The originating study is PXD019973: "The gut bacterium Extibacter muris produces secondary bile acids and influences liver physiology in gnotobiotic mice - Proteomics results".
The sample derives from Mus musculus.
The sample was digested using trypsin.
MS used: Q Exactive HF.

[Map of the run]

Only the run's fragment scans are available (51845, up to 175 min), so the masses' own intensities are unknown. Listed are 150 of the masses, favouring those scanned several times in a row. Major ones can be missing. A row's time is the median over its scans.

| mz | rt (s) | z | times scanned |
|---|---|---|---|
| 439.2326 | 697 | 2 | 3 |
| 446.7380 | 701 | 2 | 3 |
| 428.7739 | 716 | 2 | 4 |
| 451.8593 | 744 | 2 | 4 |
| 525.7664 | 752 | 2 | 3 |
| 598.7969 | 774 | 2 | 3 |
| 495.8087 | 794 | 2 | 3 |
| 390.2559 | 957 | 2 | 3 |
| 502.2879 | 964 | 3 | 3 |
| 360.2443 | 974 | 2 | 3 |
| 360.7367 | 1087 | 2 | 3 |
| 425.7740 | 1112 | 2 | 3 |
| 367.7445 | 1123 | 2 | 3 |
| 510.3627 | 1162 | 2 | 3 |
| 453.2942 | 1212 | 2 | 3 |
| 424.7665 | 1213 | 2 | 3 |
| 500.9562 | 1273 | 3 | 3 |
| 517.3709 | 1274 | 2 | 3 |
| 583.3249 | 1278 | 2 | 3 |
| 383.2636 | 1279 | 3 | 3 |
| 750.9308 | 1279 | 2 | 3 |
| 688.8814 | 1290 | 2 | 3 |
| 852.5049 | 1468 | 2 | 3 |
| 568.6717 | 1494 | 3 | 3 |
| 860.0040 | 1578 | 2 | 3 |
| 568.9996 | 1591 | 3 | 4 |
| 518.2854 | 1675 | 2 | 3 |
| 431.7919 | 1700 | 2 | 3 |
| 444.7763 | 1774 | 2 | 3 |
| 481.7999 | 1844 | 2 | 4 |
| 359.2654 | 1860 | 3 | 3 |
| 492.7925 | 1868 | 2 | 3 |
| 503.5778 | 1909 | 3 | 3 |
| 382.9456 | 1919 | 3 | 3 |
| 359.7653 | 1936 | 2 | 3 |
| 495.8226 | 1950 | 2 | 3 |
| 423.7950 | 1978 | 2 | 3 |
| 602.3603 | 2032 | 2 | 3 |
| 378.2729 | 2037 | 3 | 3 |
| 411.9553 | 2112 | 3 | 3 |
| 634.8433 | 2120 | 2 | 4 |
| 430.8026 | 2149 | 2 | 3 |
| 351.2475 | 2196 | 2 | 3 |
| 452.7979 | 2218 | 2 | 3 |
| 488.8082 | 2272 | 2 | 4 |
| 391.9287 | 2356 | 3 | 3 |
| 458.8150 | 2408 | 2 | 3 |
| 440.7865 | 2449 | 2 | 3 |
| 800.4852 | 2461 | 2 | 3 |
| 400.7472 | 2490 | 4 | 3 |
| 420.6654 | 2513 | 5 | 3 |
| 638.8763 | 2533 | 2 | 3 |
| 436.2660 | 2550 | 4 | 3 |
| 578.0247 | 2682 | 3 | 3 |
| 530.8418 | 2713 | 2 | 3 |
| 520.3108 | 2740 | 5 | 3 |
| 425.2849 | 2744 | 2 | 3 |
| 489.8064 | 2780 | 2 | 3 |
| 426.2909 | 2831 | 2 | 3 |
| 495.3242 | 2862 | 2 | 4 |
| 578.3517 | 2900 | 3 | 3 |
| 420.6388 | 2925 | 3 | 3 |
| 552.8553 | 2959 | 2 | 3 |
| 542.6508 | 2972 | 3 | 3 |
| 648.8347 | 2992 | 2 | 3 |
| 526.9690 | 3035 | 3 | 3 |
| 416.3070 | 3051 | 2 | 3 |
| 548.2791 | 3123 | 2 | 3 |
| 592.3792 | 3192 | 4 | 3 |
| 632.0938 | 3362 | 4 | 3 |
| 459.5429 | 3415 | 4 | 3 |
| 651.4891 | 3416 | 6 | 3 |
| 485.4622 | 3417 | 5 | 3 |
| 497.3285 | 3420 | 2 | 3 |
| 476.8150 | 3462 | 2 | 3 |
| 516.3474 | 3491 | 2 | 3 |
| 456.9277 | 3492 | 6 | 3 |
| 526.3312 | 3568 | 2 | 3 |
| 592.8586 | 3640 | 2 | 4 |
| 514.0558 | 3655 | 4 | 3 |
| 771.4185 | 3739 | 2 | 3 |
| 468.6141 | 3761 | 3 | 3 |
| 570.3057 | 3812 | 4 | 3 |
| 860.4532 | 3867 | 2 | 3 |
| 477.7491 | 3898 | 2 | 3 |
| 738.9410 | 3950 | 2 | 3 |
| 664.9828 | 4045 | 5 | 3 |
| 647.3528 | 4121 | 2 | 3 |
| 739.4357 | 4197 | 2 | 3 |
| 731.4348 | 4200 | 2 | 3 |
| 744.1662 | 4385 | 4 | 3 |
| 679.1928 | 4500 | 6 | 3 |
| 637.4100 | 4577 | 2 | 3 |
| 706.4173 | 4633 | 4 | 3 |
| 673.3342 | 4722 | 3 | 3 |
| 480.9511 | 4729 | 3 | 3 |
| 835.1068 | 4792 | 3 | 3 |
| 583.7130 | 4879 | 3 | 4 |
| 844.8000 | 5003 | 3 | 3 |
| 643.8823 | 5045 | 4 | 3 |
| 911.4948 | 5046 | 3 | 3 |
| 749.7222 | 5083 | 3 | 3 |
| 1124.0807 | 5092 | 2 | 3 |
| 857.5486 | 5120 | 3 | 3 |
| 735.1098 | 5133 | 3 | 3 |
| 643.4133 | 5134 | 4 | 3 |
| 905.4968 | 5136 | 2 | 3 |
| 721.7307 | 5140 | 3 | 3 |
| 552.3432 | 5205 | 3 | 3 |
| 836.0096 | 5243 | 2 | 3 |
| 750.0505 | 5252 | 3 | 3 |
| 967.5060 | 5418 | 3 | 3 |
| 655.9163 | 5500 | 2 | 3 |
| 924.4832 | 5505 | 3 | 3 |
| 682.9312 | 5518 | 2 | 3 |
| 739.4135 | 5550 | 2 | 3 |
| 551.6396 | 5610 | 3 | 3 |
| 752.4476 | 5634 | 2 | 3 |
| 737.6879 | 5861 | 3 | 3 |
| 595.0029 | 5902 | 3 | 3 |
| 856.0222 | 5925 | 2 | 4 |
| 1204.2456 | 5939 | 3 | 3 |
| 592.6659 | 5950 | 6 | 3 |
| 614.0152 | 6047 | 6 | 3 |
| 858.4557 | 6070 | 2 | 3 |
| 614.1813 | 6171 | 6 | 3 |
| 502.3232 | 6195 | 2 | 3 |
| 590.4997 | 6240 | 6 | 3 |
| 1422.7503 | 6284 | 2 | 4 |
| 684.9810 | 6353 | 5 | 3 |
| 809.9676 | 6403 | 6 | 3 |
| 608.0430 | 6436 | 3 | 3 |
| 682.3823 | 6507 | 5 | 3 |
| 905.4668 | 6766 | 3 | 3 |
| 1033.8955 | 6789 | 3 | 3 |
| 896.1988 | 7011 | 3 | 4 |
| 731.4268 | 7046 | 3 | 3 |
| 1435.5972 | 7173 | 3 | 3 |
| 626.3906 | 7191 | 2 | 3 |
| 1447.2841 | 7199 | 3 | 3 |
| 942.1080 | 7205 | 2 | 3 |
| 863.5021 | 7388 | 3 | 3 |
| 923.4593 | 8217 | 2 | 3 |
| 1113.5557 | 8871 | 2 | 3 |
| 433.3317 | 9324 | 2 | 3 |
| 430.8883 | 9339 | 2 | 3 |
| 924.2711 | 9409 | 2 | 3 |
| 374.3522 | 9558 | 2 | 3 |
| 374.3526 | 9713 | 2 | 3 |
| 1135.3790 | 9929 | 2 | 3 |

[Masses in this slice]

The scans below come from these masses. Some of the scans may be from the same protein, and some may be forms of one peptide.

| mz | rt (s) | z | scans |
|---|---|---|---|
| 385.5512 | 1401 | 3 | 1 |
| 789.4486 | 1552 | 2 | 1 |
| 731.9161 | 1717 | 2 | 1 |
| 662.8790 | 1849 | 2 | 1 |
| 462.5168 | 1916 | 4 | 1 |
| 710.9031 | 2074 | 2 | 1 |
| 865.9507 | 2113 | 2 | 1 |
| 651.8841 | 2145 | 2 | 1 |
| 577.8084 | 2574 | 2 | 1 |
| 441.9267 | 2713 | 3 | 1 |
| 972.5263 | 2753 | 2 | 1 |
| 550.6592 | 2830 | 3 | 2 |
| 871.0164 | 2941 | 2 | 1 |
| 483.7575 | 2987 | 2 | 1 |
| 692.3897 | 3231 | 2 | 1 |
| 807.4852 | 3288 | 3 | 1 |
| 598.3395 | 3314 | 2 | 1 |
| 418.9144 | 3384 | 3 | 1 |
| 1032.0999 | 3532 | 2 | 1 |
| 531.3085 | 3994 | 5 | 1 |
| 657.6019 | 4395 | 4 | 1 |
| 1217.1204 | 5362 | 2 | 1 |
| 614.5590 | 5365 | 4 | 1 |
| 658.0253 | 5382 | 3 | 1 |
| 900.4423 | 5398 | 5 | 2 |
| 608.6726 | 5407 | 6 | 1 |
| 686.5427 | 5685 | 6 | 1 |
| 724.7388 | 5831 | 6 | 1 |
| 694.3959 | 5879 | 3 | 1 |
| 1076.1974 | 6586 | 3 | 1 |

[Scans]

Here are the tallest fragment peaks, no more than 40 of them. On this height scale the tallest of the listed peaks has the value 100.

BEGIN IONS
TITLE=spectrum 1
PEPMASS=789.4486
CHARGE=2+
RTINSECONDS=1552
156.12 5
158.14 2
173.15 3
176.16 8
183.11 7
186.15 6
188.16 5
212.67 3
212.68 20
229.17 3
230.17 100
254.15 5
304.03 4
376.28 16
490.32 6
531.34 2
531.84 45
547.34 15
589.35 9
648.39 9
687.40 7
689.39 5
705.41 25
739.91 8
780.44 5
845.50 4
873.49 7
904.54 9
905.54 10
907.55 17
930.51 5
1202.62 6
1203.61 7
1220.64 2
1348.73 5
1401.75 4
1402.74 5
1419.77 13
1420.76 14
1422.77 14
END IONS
What each peak is:
- 376.28: y_1 +K(+229.16)
- 490.32: y_2 +N
- 547.34: y_3 +G
- 648.39: y_4 +T
- 705.41: y_5 +G
- 531.84: y_6^2 +K(+229.16)
- 589.35: y_7^2 +D
- 689.39: y_9^2 +AE
- 739.91: y_10^2 +T
- 873.49: b_6
- 930.51: b_7 +G
- 1202.62: b_10 +TGN
- 687.40: y_5-18
- 183.11: b_2-18
- 254.15: b_3-18
- 845.50: a_6
- 780.44: parent-18^2
- 230.17: intact tag
Top candidate: VTAEDK(+229.16)GTGNK(+229.16) (high, 99%)

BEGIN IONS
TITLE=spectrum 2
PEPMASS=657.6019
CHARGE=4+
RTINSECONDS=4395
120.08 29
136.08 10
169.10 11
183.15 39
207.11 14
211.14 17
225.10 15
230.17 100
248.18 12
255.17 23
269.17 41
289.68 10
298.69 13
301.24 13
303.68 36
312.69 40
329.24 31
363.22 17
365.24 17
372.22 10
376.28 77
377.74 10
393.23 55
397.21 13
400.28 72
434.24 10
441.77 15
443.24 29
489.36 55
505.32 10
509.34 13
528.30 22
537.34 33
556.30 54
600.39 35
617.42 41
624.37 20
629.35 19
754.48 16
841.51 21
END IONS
What each peak is:
- 376.28: y_1 +K(+229.16)
- 489.36: y_2 +L
- 617.42: y_3 +Q
- 754.48: y_4 +H
- 377.74: y_4^2
- 841.51: y_5 +S
- 528.30: y_12^3
- 329.24: b_1 +(+229.16)-V
- 400.28: b_2 +A
- 537.34: b_3 +H
- 269.17: b_3^2
- 624.37: b_4 +S
- 312.69: b_4^2
- 443.24: b_6^2 +FN
- 600.39: y_3-17
- 303.68: b_4-18^2
- 434.24: b_6-18^2
- 301.24: a_1
- 509.34: a_3
- 183.15: PI-28 internal
- 211.14: PI internal
- 225.10: HS internal
- 397.21: PIEG internal
- 120.08: imm F
- 230.17: intact tag
Top candidate: (+229.16)-VAHSFNC(+57.02)TPIEGMLSHQLK(+229.16) (high, 99%)

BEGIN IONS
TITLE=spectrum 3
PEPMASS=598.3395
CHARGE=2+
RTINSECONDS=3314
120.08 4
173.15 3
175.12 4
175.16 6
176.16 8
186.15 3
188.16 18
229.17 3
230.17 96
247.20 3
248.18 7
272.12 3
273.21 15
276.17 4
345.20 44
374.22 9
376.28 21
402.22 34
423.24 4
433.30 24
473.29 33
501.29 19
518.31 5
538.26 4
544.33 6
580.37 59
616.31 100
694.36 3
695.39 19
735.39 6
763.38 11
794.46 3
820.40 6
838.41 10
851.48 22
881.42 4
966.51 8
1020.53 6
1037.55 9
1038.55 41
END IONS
What each peak is:
- 376.28: y_1 +K(+229.16)
- 433.30: y_2 +G
- 580.37: y_3 +F
- 695.39: y_4 +D
- 794.46: y_5 +V
- 851.48: y_6 +G
- 345.20: b_1 +(+229.16)-D
- 402.22: b_2 +G
- 501.29: b_3 +V
- 616.31: b_4 +D
- 763.38: b_5 +F
- 820.40: b_6 +G
- 374.22: a_2
- 473.29: a_3
- 735.39: a_5
- 272.12: GVD internal
- 120.08: imm F
- 230.17: intact tag
Top candidate: (+229.16)-DGVDFGK(+229.16) (high, 99%)

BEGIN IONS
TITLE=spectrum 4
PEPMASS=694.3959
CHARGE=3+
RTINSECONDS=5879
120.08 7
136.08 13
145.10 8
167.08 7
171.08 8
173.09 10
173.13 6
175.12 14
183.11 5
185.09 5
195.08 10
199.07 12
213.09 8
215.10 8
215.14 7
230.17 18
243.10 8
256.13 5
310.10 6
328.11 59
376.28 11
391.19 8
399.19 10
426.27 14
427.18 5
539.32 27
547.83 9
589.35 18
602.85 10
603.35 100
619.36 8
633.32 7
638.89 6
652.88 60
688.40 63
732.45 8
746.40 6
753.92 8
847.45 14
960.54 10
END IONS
What each peak is:
- 426.27: b_3^2 +(+229.16)-K(+229.16)YT
- 539.32: b_5^2 +PE
- 603.35: b_6^2 +Q
- 652.88: b_7^2 +V
- 688.40: b_8^2 +A
- 753.92: b_9^2 +M
- 145.10: AT-28 internal
- 173.09: AT internal
- 136.08: imm Y
- 230.17: intact tag
Top candidate: (+229.16)-K(+229.16)YTPEQVAMATVTAL (medium, 80%)

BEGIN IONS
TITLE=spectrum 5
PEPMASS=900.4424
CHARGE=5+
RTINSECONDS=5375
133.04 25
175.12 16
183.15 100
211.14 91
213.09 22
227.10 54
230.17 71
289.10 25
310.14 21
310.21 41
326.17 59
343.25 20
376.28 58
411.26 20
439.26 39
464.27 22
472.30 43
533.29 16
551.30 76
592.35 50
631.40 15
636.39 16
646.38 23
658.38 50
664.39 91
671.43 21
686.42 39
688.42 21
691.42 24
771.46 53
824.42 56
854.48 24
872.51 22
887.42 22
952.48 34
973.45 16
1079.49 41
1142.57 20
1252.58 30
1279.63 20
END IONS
What each peak is:
- 376.28: y_1 +K(+229.16)
- 592.35: y_3 +SE
- 691.42: y_4 +V
- 854.48: y_5 +Y
- 1142.57: y_7 +C(+57.02)Q
- 1279.63: y_8 +H
- 887.42: y_12^2
- 973.45: y_14^2 +GD
- 1079.49: y_16^2 +PD
- 464.27: b_2 +(+229.16)-YA
- 551.30: b_3 +S
- 664.39: b_4 +I
- 824.42: b_5 +C(+57.02)
- 952.48: b_6 +Q
- 1252.58: b_9 +QN(+0.98)G
- 533.29: b_3-18
- 646.38: b_4-18
- 636.39: a_4
- 183.15: PI-28 internal
- 211.14: PI internal
- 213.09: PD internal
- 227.10: EP internal
- 289.10: C(+57.02)Q internal
- 310.21: LVP internal
- 326.17: VEP internal
- 439.26: PIVE internal
- 133.04: imm C(cam)
- 230.17: intact tag
Top candidate: (+229.16)-YASIC(+57.02)QQN(+0.98)GLVPIVEPEVLPDGDHDLEHC(+57.02)QYVSEK(+229.16) (fairly high, 85%)

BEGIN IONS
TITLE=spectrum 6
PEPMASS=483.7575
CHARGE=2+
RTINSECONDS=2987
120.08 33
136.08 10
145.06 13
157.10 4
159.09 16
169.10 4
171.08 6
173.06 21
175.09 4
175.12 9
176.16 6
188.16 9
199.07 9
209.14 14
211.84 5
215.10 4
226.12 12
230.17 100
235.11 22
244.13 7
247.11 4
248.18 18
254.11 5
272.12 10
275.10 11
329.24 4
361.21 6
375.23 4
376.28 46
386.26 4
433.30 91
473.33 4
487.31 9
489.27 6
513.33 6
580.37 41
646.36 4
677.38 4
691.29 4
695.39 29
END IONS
Relative to scan 3, this peptide measures about 229.16 Da lighter. Shared peaks include scan 3's y_1, y_2, y_3 and y_4. Moved by the same mass: scan 3's b_2 to 173.06, b_3 to 272.12.
What each peak is:
- 376.28: y_1 +K(+229.16)
- 433.30: y_2 +G
- 580.37: y_3 +F
- 695.39: y_4 +D
- 173.06: b_2 +DG
- 272.12: b_3 +V
- 677.38: y_4-18
- 254.11: b_3-18
- 145.06: a_2
- 244.13: a_3
- 157.10: GV internal
- 215.10: VD internal
- 120.08: imm F
- 230.17: intact tag
Top candidate: DGVDFGK(+229.16) (high, 98%)

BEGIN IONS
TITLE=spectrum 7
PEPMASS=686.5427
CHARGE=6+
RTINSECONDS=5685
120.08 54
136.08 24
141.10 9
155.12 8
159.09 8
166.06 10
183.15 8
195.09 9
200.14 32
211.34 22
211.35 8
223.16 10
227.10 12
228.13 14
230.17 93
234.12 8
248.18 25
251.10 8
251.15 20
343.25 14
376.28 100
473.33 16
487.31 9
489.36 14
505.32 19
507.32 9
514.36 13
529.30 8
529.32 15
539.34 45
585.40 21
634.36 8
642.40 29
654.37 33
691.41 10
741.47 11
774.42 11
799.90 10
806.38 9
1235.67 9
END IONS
What each peak is:
- 376.28: y_1 +K(+229.16)
- 539.34: y_2 +Y
- 654.37: y_3 +D
- 1235.67: y_8
- 228.13: b_2 +NI
- 806.38: b_8-18
- 200.14: a_2
- 195.09: HG internal
- 223.16: IH-28 internal
- 227.10: PE internal
- 251.15: IH internal
- 487.31: EK(+229.16) internal
- 691.41: WFK(+229.16) internal
- 120.08: imm F
- 136.08: imm Y
- 159.09: imm W
- 230.17: intact tag
Top candidate: NIIHGSDSVESAEK(+229.16)EIHLWFK(+229.16)PEELIDYK(+229.16) (low, 60%)

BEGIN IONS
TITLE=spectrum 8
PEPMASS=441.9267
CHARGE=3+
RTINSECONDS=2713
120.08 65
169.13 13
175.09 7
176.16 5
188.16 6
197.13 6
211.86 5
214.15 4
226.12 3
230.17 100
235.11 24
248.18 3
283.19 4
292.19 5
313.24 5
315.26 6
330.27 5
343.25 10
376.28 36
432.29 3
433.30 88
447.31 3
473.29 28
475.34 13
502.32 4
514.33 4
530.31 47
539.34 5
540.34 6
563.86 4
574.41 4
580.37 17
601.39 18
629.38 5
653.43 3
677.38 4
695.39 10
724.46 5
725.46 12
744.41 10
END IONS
Compared with scan 3, the neutral mass is about 128.09 Da heavier. Recurring here: scan 3's y_1, y_2, y_3 and y_4. Moved by the same mass: scan 3's b_1 to 473.29 (b_2 here), b_2 to 530.31 (b_3 here), b_3 to 629.38 (b_4 here), b_4 to 744.41 (b_5 here).
What each peak is:
- 376.28: y_1 +K(+229.16)
- 433.30: y_2 +G
- 580.37: y_3 +F
- 695.39: y_4 +D
- 473.29: b_2 +K(+229.16)D
- 530.31: b_3 +G
- 629.38: b_4 +V
- 744.41: b_5 +D
- 677.38: y_4-18
- 330.27: a_1
- 502.32: a_3
- 601.39: a_4
- 120.08: imm F
- 230.17: intact tag
Top candidate: K(+229.16)DGVDFGK(+229.16) (fairly high, 90%)

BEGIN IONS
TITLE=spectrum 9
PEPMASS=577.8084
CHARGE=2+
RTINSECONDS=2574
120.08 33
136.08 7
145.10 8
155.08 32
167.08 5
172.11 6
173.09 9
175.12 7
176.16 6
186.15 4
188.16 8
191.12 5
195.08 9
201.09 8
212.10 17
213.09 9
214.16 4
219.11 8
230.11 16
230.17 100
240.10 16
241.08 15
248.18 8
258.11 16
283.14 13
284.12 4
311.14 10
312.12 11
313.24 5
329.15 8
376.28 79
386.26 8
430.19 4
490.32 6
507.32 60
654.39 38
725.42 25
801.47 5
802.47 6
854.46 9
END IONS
What each peak is:
- 376.28: y_1 +K(+229.16)
- 507.32: y_2 +M
- 654.39: y_3 +F
- 725.42: y_4 +A
- 854.46: y_5 +E
- 173.09: b_2 +AT
- 430.19: b_4 +QE
- 155.08: b_2-18
- 283.14: b_3-18
- 284.12: b_3-17
- 145.10: a_2
- 191.12: AF-28 internal
- 201.09: EA internal
- 212.10: TQ-18 internal
- 219.11: AF internal
- 230.11: TQ internal
- 240.10: QE-18 internal
- 258.11: QE internal
- 311.14: QEA-18 internal
- 329.15: QEA internal
- 120.08: imm F
- 230.17: intact tag
Top candidate: ATQEAFMK(+229.16) (high, 99%)

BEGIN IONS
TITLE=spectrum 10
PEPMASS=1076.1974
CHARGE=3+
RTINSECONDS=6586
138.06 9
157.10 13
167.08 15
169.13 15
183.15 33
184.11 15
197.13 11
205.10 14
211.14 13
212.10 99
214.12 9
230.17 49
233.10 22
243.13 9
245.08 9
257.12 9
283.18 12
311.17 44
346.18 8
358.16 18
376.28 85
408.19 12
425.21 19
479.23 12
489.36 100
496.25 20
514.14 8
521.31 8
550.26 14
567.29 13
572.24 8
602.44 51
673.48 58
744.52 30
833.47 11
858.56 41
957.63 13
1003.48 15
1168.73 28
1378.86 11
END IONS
What each peak is:
- 376.28: y_1 +K(+229.16)
- 489.36: y_2 +L
- 602.44: y_3 +I
- 673.48: y_4 +A
- 744.52: y_5 +A
- 858.56: y_6 +N
- 957.63: y_7 +V
- 1168.73: y_9 +PN
- 1378.86: y_11 +PL
- 233.10: b_2 +TM
- 346.18: b_3 +L
- 572.24: b_5-18
- 205.10: a_2
- 169.13: PV-28 internal
- 183.15: PL-28 internal
- 184.11: PN-28 internal
- 197.13: PV internal
- 211.14: PL internal
- 212.10: PN internal
- 214.12: NV internal
- 243.13: LE internal
- 245.08: ED internal
- 257.12: NAA internal
- 311.17: PNV internal
- 358.16: LED internal
- 425.21: PNVN internal
- 496.25: PNVNA internal
- 521.31: PLPNV internal
- 567.29: PNVNAA internal
- 230.17: intact tag
Top candidate: TMLEDLGMDDEGDDDPVPLPNVNAAILK(+229.16) (fairly high, 90%)

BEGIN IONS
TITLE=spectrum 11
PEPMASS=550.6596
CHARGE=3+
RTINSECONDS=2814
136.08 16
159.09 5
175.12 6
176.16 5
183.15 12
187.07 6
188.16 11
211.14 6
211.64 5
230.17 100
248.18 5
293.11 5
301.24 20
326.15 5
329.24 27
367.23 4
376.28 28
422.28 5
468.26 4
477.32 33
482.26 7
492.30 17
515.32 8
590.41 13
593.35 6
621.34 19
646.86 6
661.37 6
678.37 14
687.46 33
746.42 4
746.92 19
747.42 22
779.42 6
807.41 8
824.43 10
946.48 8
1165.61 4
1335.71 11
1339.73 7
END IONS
What each peak is:
- 376.28: y_1 +K(+229.16)
- 477.32: y_2 +T
- 590.41: y_3 +L
- 687.46: y_4 +P
- 422.28: y_5^2 +R
- 515.32: y_7^2 +GE
- 661.37: y_9^2 +YE
- 329.24: b_1 +(+229.16)-V
- 492.30: b_2 +Y
- 621.34: b_3 +E
- 678.37: b_4 +G
- 807.41: b_5 +E
- 482.26: b_6^2 +R
- 946.48: b_6-17
- 301.24: a_1
- 593.35: a_3
- 779.42: a_5
- 183.15: PL-28 internal
- 187.07: EG internal
- 211.14: PL internal
- 293.11: YE internal
- 136.08: imm Y
- 230.17: intact tag
Top candidate: (+229.16)-VYEGERPLTK(+229.16) (high, 99%)

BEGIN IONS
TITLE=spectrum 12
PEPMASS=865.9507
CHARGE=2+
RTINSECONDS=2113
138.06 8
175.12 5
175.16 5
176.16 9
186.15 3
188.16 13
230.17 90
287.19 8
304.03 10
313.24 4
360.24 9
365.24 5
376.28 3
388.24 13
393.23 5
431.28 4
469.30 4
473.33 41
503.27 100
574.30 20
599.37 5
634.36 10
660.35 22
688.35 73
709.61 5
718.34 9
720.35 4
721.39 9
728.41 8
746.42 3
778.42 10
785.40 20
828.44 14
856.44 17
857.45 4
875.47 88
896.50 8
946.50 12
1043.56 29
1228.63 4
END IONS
What each peak is:
- 634.36: y_3 +K(+229.16)EE
- 721.39: y_4 +S
- 778.42: y_5 +G
- 875.47: y_6 +P
- 946.50: y_7 +A
- 1043.56: y_8 +P
- 1228.63: y_10 +AN
- 287.19: b_1 +(+229.16)-G
- 388.24: b_2 +T
- 503.27: b_3 +D
- 574.30: b_4 +A
- 688.35: b_5 +N
- 785.40: b_6 +P
- 856.44: b_7 +A
- 360.24: a_2
- 660.35: a_5
- 828.44: a_7
- 599.37: PGSK(+229.16) internal
- 728.41: PGSK(+229.16)E internal
- 230.17: intact tag
Top candidate: (+229.16)-GTDANPAPGSK(+229.16)EE (high, 99%)

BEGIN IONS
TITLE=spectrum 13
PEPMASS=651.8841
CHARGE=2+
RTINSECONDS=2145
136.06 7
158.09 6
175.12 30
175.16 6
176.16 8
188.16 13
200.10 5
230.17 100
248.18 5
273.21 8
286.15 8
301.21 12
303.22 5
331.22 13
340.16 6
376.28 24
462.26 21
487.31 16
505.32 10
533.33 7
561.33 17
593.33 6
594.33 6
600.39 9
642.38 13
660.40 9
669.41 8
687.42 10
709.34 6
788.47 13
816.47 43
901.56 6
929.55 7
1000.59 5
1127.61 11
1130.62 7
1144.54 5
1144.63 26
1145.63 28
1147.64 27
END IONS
What each peak is:
- 175.12: y_1 +R
- 487.31: b_2 +(+229.16)-KE
- 600.39: b_3 +L
- 687.42: b_4 +S
- 816.47: b_5 +E
- 929.55: b_6 +I
- 1000.59: b_7 +A
- 158.09: y_1-17
- 286.15: y_2-17
- 669.41: b_4-18
- 788.47: a_5
- 901.56: a_6
- 230.17: intact tag
Top candidate: (+229.16)-KELSEIAQR (medium, 75%); alternatively K(+229.16)ELSEIAQR (very low, 20%); alternatively (+229.16)-TMVVHEK(+229.16) picked at isotope +1 (very low, 5%)

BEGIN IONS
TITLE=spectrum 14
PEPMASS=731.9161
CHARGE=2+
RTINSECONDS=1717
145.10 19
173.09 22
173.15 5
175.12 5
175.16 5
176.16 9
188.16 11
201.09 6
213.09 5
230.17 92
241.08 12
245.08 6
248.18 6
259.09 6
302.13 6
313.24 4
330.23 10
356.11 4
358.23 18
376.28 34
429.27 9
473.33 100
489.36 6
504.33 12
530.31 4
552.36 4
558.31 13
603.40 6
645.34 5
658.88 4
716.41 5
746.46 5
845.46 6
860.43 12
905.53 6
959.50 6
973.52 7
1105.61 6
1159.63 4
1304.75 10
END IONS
What each peak is:
- 504.33: y_2 +K(+229.16)Q
- 603.40: y_3 +V
- 905.53: y_6 +SSQ
- 1105.61: y_8 +AE
- 358.23: b_1 +(+229.16)-Q
- 429.27: b_2 +A
- 558.31: b_3 +E
- 645.34: b_4 +S
- 860.43: b_6 +SQ
- 959.50: b_7 +V
- 658.88: b_8^2 +K(+229.16)
- 330.23: a_1
- 530.31: a_3
- 230.17: intact tag
Top candidate: (+229.16)-QAESSQVK(+229.16)Q (high, 99%)

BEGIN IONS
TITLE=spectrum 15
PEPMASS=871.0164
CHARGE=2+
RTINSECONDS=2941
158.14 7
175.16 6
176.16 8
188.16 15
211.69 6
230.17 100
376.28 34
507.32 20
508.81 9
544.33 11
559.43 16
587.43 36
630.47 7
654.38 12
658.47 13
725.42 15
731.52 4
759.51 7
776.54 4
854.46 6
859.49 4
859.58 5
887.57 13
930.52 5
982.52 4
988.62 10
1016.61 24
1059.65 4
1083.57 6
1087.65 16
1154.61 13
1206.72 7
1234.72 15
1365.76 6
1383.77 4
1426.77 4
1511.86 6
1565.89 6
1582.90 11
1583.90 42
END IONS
Against scan 9, this peptide measures about 586.42 Da heavier. Shared peaks include scan 9's y_1, y_2, y_3, y_4 and y_5. Shifted by that mass: that scan's b_2 to 759.51 (b_3 here), b_4 to 1016.61 (b_5 here).
What each peak is:
- 376.28: y_1 +K(+229.16)
- 507.32: y_2 +M
- 654.38: y_3 +F
- 725.42: y_4 +A
- 854.46: y_5 +E
- 982.52: y_6 +Q
- 1083.57: y_7 +T
- 1154.61: y_8 +A
- 587.43: b_1 +(+229.16)-K(+229.16)
- 658.47: b_2 +A
- 759.51: b_3 +T
- 887.57: b_4 +Q
- 1016.61: b_5 +E
- 508.81: b_5^2
- 1087.65: b_6 +A
- 544.33: b_6^2
- 1234.72: b_7 +F
- 1365.76: b_8 +M
- 559.43: a_1
- 630.47: a_2
- 731.52: a_3
- 859.58: a_4
- 988.62: a_5
- 1059.65: a_6
- 1206.72: a_7
- 230.17: intact tag
Top candidate: (+229.16)-K(+229.16)ATQEAFMK(+229.16) (high, 99%)

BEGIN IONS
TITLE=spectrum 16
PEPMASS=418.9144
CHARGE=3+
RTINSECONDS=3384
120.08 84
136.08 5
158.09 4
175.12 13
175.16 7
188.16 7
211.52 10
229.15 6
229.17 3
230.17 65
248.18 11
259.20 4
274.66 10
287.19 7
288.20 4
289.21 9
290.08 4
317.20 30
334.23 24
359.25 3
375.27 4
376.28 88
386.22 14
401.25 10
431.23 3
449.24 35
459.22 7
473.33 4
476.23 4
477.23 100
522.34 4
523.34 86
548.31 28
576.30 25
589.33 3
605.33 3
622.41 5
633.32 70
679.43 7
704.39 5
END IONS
What each peak is:
- 376.28: y_1 +K(+229.16)
- 523.34: y_2 +F
- 622.41: y_3 +V
- 679.43: y_4 +G
- 317.20: b_1 +(+229.16)-S
- 477.23: b_2 +C(+57.02)
- 576.30: b_3 +V
- 633.32: b_4 +G
- 359.25: y_1-17
- 459.22: b_2-18
- 289.21: a_1
- 449.24: a_2
- 548.31: a_3
- 605.33: a_4
- 120.08: imm F
- 230.17: intact tag
Top candidate: (+229.16)-SC(+57.02)VGVFK(+229.16) (high, 99%)

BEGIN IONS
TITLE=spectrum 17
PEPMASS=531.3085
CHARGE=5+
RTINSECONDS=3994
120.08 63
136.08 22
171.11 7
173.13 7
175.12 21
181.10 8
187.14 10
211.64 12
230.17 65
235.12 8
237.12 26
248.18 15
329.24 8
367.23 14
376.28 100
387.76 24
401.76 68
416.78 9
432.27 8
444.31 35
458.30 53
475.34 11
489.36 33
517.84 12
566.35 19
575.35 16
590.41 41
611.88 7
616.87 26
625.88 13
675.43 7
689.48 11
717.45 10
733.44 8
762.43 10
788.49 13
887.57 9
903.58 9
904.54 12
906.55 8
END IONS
What each peak is:
- 376.28: y_1 +K(+229.16)
- 489.36: y_2 +I
- 590.41: y_3 +T
- 689.48: y_4 +V
- 887.57: y_6 +PT
- 401.76: b_3^2 +(+229.16)-K(+229.16)SQ
- 458.30: b_4^2 +I
- 575.35: b_6^2 +FS
- 625.88: b_7^2 +T
- 762.43: b_10^2 +ASD
- 566.35: b_6-18^2
- 616.87: b_7-18^2
- 120.08: imm F
- 230.17: intact tag
Top candidate: (+229.16)-K(+229.16)SQIFSTASDNQPTVTIK(+229.16) (high, 99%)

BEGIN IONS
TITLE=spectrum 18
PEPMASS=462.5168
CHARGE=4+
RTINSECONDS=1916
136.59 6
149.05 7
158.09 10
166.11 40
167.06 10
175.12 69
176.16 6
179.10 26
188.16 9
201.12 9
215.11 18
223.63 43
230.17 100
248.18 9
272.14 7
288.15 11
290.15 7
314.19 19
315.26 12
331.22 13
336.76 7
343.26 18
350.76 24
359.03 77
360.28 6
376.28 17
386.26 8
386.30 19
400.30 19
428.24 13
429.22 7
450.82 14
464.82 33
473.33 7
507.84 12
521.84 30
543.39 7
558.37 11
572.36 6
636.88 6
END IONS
What each peak is:
- 175.12: y_1 +R
- 331.22: y_2 +R
- 166.11: y_2^2
- 223.63: y_3^2 +N(+0.98)
- 288.15: y_4^2 +E
- 343.26: b_1 +(+229.16)-I
- 350.76: b_2^2 +K(+229.16)
- 400.30: b_3^2 +V
- 464.82: b_4^2 +E
- 521.84: b_5^2 +N
- 572.36: b_6^2 +T
- 636.88: b_7^2 +E
- 158.09: y_1-17
- 314.19: y_2-17
- 428.24: y_3-18
- 429.22: y_3-17
- 215.11: y_3-17^2
- 315.26: a_1
- 272.14: N(+0.98)R internal
- 230.17: intact tag
Top candidate: (+229.16)-IK(+229.16)VENTEEN(+0.98)RR (fairly high, 90%)

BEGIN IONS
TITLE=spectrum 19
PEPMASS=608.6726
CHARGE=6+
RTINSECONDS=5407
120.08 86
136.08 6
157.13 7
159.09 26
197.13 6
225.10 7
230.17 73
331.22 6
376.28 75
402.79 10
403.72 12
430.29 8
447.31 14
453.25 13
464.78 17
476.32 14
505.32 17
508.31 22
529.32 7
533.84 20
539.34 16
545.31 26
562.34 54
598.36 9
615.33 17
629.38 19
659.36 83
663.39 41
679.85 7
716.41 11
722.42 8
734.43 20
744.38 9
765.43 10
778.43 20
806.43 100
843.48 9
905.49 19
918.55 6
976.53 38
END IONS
What each peak is:
- 376.28: y_1 +K(+229.16)
- 447.31: y_2 +A
- 402.79: y_3^2 +K(+229.16)
- 476.32: y_4^2 +F
- 533.84: y_5^2 +D
- 598.36: y_6^2 +E
- 529.32: b_3 +(+229.16)-AVE
- 508.31: b_5^2 +EK(+229.16)
- 629.38: b_7^2 +IE
- 722.42: b_8^2 +W
- 843.48: b_10^2 +LE
- 430.29: y_2-17
- 120.08: imm F
- 159.09: imm W
- 230.17: intact tag
Top candidate: (+229.16)-AVEEK(+229.16)IEWLESHQDADIEDFK(+229.16)AK(+229.16) (fairly high, 90%)

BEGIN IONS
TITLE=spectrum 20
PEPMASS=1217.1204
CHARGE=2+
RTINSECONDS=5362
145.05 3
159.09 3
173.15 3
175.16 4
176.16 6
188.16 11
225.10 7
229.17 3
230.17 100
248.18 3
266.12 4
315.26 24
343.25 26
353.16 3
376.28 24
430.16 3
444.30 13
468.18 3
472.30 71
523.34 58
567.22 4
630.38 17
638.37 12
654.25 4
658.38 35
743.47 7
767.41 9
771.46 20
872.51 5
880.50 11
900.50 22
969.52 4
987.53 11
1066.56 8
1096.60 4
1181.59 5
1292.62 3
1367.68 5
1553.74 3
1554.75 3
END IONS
What each peak is:
- 376.28: y_1 +K(+229.16)
- 523.34: y_2 +F
- 638.37: y_3 +D
- 767.41: y_4 +E
- 880.50: y_5 +I
- 1066.56: y_7 +AD
- 1181.59: y_8 +D
- 343.25: b_1 +(+229.16)-I
- 472.30: b_2 +E
- 658.38: b_3 +W
- 771.46: b_4 +L
- 900.50: b_5 +E
- 987.53: b_6 +S
- 1367.68: b_9 +HQD
- 1553.74: b_11 +AD
- 1292.62: y_9-17
- 969.52: b_6-18
- 315.26: a_1
- 444.30: a_2
- 630.38: a_3
- 743.47: a_4
- 872.51: a_5
- 225.10: SH internal
- 266.12: HQ internal
- 353.16: SHQ internal
- 430.16: QDAD internal
- 468.18: SHQD internal
- 159.09: imm W
- 230.17: intact tag
- 1554.75: b_11 iso1
Top candidate: (+229.16)-IEWLESHQDADIEDFK(+229.16) (high, 99%)

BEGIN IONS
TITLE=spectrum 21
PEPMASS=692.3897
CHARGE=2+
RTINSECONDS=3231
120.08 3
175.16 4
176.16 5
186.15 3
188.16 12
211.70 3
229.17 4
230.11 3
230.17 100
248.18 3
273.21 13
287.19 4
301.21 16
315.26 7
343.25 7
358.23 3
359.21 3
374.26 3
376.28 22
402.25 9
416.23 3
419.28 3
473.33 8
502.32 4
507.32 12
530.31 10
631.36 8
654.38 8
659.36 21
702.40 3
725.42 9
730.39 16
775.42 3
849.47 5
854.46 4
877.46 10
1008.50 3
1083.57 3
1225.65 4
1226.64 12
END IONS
Relative to scan 9, this peptide measures about 229.16 Da heavier. The peaks in common include scan 9's y_1, y_2, y_3, y_4 and y_5. Moved by the same mass: scan 9's b_2 to 402.25, b_4 to 659.36.
What each peak is:
- 376.28: y_1 +K(+229.16)
- 507.32: y_2 +M
- 654.38: y_3 +F
- 725.42: y_4 +A
- 854.46: y_5 +E
- 1083.57: y_7 +TQ
- 301.21: b_1 +(+229.16)-A
- 402.25: b_2 +T
- 530.31: b_3 +Q
- 659.36: b_4 +E
- 730.39: b_5 +A
- 877.46: b_6 +F
- 1008.50: b_7 +M
- 273.21: a_1
- 374.26: a_2
- 502.32: a_3
- 631.36: a_4
- 702.40: a_5
- 849.47: a_6
- 230.11: TQ internal
- 120.08: imm F
- 230.17: intact tag
Top candidate: (+229.16)-ATQEAFMK(+229.16) (high, 99%)

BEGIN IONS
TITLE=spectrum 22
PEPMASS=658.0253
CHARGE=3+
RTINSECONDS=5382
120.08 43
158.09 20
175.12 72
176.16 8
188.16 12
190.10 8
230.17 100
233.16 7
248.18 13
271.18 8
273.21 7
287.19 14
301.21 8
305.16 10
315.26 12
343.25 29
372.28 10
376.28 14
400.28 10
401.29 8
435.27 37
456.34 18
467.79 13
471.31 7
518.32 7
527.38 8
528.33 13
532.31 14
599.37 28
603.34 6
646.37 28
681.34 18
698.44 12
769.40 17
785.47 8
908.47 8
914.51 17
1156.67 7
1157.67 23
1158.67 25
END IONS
What each peak is:
- 175.12: y_1 +R
- 435.27: y_3 +LF
- 681.34: y_5 +MD
- 301.21: b_1 +(+229.16)-A
- 467.79: b_4^2 +K(+229.16)FE
- 532.31: b_5^2 +E
- 646.37: b_7^2 +LN(+0.98)
- 769.40: b_9^2 +MD
- 158.09: y_1-17
- 305.16: y_2-17
- 273.21: a_1
- 120.08: imm F
- 230.17: intact tag
Top candidate: (+229.16)-AK(+229.16)FEELN(+0.98)MDLFR (fairly high, 95%)

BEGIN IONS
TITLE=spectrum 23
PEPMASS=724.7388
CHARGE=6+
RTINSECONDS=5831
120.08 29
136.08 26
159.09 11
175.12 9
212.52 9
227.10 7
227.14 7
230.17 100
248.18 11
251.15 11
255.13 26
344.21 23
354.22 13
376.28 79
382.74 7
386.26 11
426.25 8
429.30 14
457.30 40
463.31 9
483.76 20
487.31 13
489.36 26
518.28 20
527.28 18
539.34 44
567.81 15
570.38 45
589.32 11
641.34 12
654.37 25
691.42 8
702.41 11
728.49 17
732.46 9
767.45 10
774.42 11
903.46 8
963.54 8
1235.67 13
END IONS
What each peak is:
- 376.28: y_1 +K(+229.16)
- 539.34: y_2 +Y
- 654.37: y_3 +D
- 767.45: y_4 +I
- 1235.67: y_8
- 963.54: y_11^2 +WFK(+229.16)
- 344.21: b_1 +(+229.16)-N
- 457.30: b_2 +I
- 570.38: b_3 +I
- 354.22: b_4^2 +H
- 382.74: b_5^2 +G
- 426.25: b_6^2 +S
- 483.76: b_7^2 +D
- 527.28: b_8^2 +S
- 641.34: b_10^2 +VE
- 518.28: b_8-18^2
- 567.81: b_9-18^2
- 429.30: a_2
- 227.10: PE internal
- 251.15: IH internal
- 487.31: EK(+229.16) internal
- 691.42: WFK(+229.16) internal
- 120.08: imm F
- 136.08: imm Y
- 159.09: imm W
- 230.17: intact tag
Top candidate: (+229.16)-NIIHGSDSVESAEK(+229.16)EIHLWFK(+229.16)PEELIDYK(+229.16) (fairly high, 90%)

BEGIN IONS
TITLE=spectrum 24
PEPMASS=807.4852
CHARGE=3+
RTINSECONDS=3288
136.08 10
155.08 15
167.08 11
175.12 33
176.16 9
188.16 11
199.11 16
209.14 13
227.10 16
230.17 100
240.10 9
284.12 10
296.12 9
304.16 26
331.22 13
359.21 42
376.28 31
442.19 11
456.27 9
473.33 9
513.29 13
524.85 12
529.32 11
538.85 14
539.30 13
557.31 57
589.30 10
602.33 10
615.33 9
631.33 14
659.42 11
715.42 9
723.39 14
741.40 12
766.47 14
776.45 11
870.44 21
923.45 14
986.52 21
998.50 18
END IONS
What each peak is:
- 376.28: y_1 +K(+229.16)
- 776.45: y_6
- 538.85: b_5^2
- 659.42: b_7^2 +IQ
- 766.47: b_9^2 +VD
- 136.08: imm Y
- 230.17: intact tag
Top candidate: K(+229.16)TK(+229.16)PYIQVDIGGGQTK(+229.16) (low, 45%); alternatively (+229.16)-KTK(+229.16)PYIQVDIGGGQTK(+229.16) (very low, 35%)
These differ only in where the modification sits.

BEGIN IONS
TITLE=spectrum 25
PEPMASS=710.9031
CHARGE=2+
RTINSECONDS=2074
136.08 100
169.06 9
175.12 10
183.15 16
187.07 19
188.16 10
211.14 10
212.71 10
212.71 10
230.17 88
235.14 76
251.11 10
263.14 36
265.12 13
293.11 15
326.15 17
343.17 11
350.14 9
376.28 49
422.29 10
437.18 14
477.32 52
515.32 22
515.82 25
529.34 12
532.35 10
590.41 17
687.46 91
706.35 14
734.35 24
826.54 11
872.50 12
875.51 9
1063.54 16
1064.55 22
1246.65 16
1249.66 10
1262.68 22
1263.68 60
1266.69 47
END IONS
Compared with scan 11, this peptide measures about 229.17 Da lighter. Recurring here: scan 11's y_1, y_2, y_3, y_4, y_5^2 and y_7^2. Moved by the same mass: scan 11's b_2 to 263.14.
What each peak is:
- 376.28: y_1 +K(+229.16)
- 477.32: y_2 +T
- 590.41: y_3 +L
- 687.46: y_4 +P
- 422.29: y_5^2 +R
- 515.32: y_7^2 +GE
- 263.14: b_2 +VY
- 734.35: b_6
- 826.54: y_5-17
- 235.14: a_2
- 706.35: a_6
- 169.06: EG-18 internal
- 183.15: PL-28 internal
- 187.07: EG internal
- 211.14: PL internal
- 265.12: YE-28 internal
- 293.11: YE internal
- 343.17: GER internal
- 350.14: YEG internal
- 136.08: imm Y
- 230.17: intact tag
- 515.82: y_7^2 iso1
Top candidate: VYEGERPLTK(+229.16) (high, 99%)

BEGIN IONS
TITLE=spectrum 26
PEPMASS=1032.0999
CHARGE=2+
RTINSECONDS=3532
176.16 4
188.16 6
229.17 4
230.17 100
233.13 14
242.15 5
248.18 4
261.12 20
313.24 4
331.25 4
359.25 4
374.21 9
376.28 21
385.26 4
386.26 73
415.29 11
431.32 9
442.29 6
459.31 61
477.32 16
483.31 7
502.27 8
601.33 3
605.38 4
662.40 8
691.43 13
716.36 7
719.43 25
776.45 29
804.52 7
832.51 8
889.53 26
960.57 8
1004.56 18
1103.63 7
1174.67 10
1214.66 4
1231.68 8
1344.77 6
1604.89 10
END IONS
What each peak is:
- 376.28: y_1 +K(+229.16)
- 477.32: y_2 +T
- 605.38: y_3 +Q
- 662.40: y_4 +G
- 776.45: y_6 +GG
- 889.53: y_7 +I
- 1004.56: y_8 +D
- 1103.63: y_9 +V
- 1231.68: y_10 +Q
- 1604.89: y_13 +PYI
- 459.31: b_2 +TK(+229.16)
- 719.43: b_4 +PY
- 832.51: b_5 +I
- 960.57: b_6 +Q
- 1174.67: b_8 +VD
- 1344.77: b_10 +IG
- 359.25: y_1-17
- 1214.66: y_10-17
- 442.29: b_2-17
- 431.32: a_2
- 691.43: a_4
- 804.52: a_5
- 233.13: PY-28 internal
- 242.15: IQ internal
- 261.12: PY internal
- 374.21: PYI internal
- 502.27: PYIQ internal
- 601.33: PYIQV internal
- 716.36: PYIQVD internal
- 230.17: intact tag
Top candidate: TK(+229.16)PYIQVDIGGGQTK(+229.16) (high, 99%)

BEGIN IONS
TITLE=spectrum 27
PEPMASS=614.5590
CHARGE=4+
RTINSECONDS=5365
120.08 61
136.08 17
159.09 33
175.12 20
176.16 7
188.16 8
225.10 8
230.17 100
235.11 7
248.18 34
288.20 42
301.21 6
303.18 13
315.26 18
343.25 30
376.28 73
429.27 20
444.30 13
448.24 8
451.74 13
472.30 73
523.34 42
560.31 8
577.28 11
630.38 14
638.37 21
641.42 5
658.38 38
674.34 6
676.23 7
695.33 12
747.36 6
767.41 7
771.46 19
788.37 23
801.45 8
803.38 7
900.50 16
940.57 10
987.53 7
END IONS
Compared with scan 20, this peptide measures about 21.98 Da heavier. Shared peaks include that scan's b_3, b_4, b_5, b_6, y_1, y_2, y_3 and y_4.
What each peak is:
- 376.28: y_1 +K(+229.16)
- 523.34: y_2 +F
- 638.37: y_3 +D
- 767.41: y_4 +E
- 343.25: b_1 +(+229.16)-I
- 472.30: b_2 +E
- 658.38: b_3 +W
- 771.46: b_4 +L
- 900.50: b_5 +E
- 987.53: b_6 +S
- 695.33: b_9^2 +HQD(+21.98)
- 788.37: b_11^2 +AD
- 315.26: a_1
- 444.30: a_2
- 630.38: a_3
- 225.10: SH internal
- 120.08: imm F
- 159.09: imm W
- 230.17: intact tag
Top candidate: (+229.16)-IEWLESHQDADIEDFK(+229.16), carrying a sodium ion in place of a proton (+21.982 Da) at an undetermined site (fairly high, 90%)

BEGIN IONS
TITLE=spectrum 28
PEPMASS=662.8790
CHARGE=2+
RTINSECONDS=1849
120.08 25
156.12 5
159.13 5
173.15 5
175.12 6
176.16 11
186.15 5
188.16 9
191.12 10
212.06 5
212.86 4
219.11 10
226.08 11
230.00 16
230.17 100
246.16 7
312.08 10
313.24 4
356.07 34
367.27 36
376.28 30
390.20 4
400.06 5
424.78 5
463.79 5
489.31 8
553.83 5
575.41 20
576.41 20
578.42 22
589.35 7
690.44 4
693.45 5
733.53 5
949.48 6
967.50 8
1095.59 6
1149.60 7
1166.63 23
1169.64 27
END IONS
What each peak is:
- 376.28: y_1 +K(+229.16)
- 733.53: y_2 +K(+229.16)
- 489.31: y_4^2 +ED
- 553.83: y_5^2 +E
- 589.35: y_6^2 +A
- 219.11: b_2 +FA
- 949.48: b_6
- 191.12: a_2
- 120.08: imm F
- 230.17: intact tag
Top candidate: FAEEDK(+229.16)K(+229.16) (high, 98%)

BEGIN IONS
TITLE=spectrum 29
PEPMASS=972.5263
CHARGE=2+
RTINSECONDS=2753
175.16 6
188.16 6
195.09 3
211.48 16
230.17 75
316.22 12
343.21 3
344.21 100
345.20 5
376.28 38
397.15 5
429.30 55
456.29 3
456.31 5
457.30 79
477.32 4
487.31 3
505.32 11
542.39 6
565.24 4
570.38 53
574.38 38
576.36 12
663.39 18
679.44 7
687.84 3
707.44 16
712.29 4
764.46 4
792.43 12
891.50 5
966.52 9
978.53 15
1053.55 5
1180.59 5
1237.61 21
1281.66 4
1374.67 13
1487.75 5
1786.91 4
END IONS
Against scan 23, the neutral mass is about 2399.35 Da lighter. The peaks in common include that scan's b_1, b_2, b_3 and y_1.
What each peak is:
- 376.28: y_1 +K(+229.16)
- 505.32: y_2 +E
- 576.36: y_3 +A
- 663.39: y_4 +S
- 792.43: y_5 +E
- 891.50: y_6 +V
- 978.53: y_7 +S
- 1180.59: y_9 +SD
- 1237.61: y_10 +G
- 1374.67: y_11 +H
- 687.84: y_11^2
- 1487.75: y_12 +I
- 344.21: b_1 +(+229.16)-N
- 457.30: b_2 +I
- 570.38: b_3 +I
- 707.44: b_4 +H
- 764.46: b_5 +G
- 966.52: b_7 +SD
- 1053.55: b_8 +S
- 1281.66: b_10 +VE
- 487.31: y_2-18
- 316.22: a_1
- 429.30: a_2
- 542.39: a_3
- 679.44: a_4
- 195.09: HG internal
- 397.15: HGSD internal
- 230.17: intact tag
Top candidate: (+229.16)-NIIHGSDSVESAEK(+229.16) (high, 99%)

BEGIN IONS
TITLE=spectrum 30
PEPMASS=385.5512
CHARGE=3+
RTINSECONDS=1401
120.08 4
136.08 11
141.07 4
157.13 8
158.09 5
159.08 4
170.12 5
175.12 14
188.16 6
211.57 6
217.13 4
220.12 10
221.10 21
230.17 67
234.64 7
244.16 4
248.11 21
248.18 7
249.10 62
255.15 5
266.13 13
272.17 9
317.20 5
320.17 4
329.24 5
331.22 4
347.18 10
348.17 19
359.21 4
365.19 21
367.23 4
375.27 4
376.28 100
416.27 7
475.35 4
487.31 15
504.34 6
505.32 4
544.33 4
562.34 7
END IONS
What each peak is:
- 376.28: y_1 +K(+229.16)
- 505.32: y_2 +E
- 562.34: y_3 +G
- 266.13: b_2 +QH
- 365.19: b_3 +V
- 487.31: y_2-18
- 244.16: y_2-18^2
- 544.33: y_3-18
- 248.11: b_2-18
- 249.10: b_2-17
- 347.18: b_3-18
- 348.17: b_3-17
- 230.17: intact tag
Top candidate: QHVIDGEK(+229.16) (high, 99%)

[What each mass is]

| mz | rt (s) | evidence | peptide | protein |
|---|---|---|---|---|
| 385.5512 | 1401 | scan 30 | QHVIDGEK(+229.16) | Pa2g4 |
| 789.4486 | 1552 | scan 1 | VTAEDK(+229.16)GTGNK(+229.16) | Hspa5 |
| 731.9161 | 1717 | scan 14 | (+229.16)-QAESSQVK(+229.16)Q | Kng2 |
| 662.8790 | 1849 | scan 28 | FAEEDK(+229.16)K(+229.16) | Hspa5 |
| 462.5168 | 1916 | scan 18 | (+229.16)-IK(+229.16)VENTEEN(+0.98)RR | Aldob |
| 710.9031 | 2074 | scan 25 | VYEGERPLTK(+229.16) | Hspa5 |
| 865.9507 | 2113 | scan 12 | (+229.16)-GTDANPAPGSK(+229.16)EE | Ecm1 |
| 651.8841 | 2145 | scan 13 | (+229.16)-KELSEIAQR (modification uncertain) | Aldob |
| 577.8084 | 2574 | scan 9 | ATQEAFMK(+229.16) | Aldob |
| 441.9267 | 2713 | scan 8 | K(+229.16)DGVDFGK(+229.16) | Aldob |
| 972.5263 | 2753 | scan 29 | (+229.16)-NIIHGSDSVESAEK(+229.16) | Nme2 |
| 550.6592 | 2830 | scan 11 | (+229.16)-VYEGERPLTK(+229.16) | Hspa5 |
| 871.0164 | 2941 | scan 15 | (+229.16)-K(+229.16)ATQEAFMK(+229.16) | Aldob |
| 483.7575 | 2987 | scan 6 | DGVDFGK(+229.16) | Aldob |
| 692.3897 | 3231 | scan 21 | (+229.16)-ATQEAFMK(+229.16) | Aldob |
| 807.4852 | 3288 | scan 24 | K(+229.16)TK(+229.16)PYIQVDIGGGQTK(+229.16) (only a guess) | Hspa5, if the peptide is right |
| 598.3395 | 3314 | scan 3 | (+229.16)-DGVDFGK(+229.16) | Aldob |
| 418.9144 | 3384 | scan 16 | (+229.16)-SC(+57.02)VGVFK(+229.16) | Hspa5 |
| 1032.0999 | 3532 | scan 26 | TK(+229.16)PYIQVDIGGGQTK(+229.16) | Hspa5 |
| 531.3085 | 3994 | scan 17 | (+229.16)-K(+229.16)SQIFSTASDNQPTVTIK(+229.16) | Hspa5 |
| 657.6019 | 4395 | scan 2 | (+229.16)-VAHSFNC(+57.02)TPIEGMLSHQLK(+229.16) | Pa2g4 |
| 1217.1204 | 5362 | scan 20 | (+229.16)-IEWLESHQDADIEDFK(+229.16) | Hspa5 |
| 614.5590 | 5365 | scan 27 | (+229.16)-IEWLESHQDADIEDFK(+229.16) with a sodium ion in place of a proton (+21.982 Da); the site is not settled | Hspa5 |
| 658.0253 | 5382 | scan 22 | (+229.16)-AK(+229.16)FEELN(+0.98)MDLFR | Hspa5 |
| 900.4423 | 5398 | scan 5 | (+229.16)-YASIC(+57.02)QQN(+0.98)GLVPIVEPEVLPDGDHDLEHC(+57.02)QYVSEK(+229.16) | Aldob |
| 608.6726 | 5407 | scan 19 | (+229.16)-AVEEK(+229.16)IEWLESHQDADIEDFK(+229.16)AK(+229.16) | Hspa5 |
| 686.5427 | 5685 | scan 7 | NIIHGSDSVESAEK(+229.16)EIHLWFK(+229.16)PEELIDYK(+229.16) (uncertain) | Nme2, if the peptide is right |
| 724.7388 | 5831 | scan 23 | (+229.16)-NIIHGSDSVESAEK(+229.16)EIHLWFK(+229.16)PEELIDYK(+229.16) | Nme2 |
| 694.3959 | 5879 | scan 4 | (+229.16)-K(+229.16)YTPEQVAMATVTAL (uncertain) | Aldob, if the peptide is right |
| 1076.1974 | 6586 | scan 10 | TMLEDLGMDDEGDDDPVPLPNVNAAILK(+229.16) | Skp1 |

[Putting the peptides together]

- Scans 1, 11, 16, 17, 19, 20, 22, 25, 26, 27 and 28: 9 peptides of Endoplasmic reticulum chaperone BiP (Hspa5, P20029). These scans cover residues 41-47, 125-139, 326-337, 448-475, 512-522, 549-555 and 598-620 of its 655 residues. Scan 24 may belong here too.
- Scans 2 and 30: 2 peptides of Proliferation-associated protein 2G4 (Pa2g4, P50580). These scans cover residues 173-199 of its 394 residues.
- Scans 3, 5, 6, 8, 9, 13, 15, 18 and 21: 7 peptides of Fructose-bisphosphate aldolase B (Aldob, Q91Y97). These scans cover residues 14-22, 47-57, 140-147, 174-208 and 322-330 of its 364 residues. Scan 4 may belong here too.
- Scans 23 and 29: 2 peptides of Nucleoside diphosphate kinase B (Nme2, Q01768). These scans cover residues 115-143 of its 152 residues. Scan 7 may belong here too.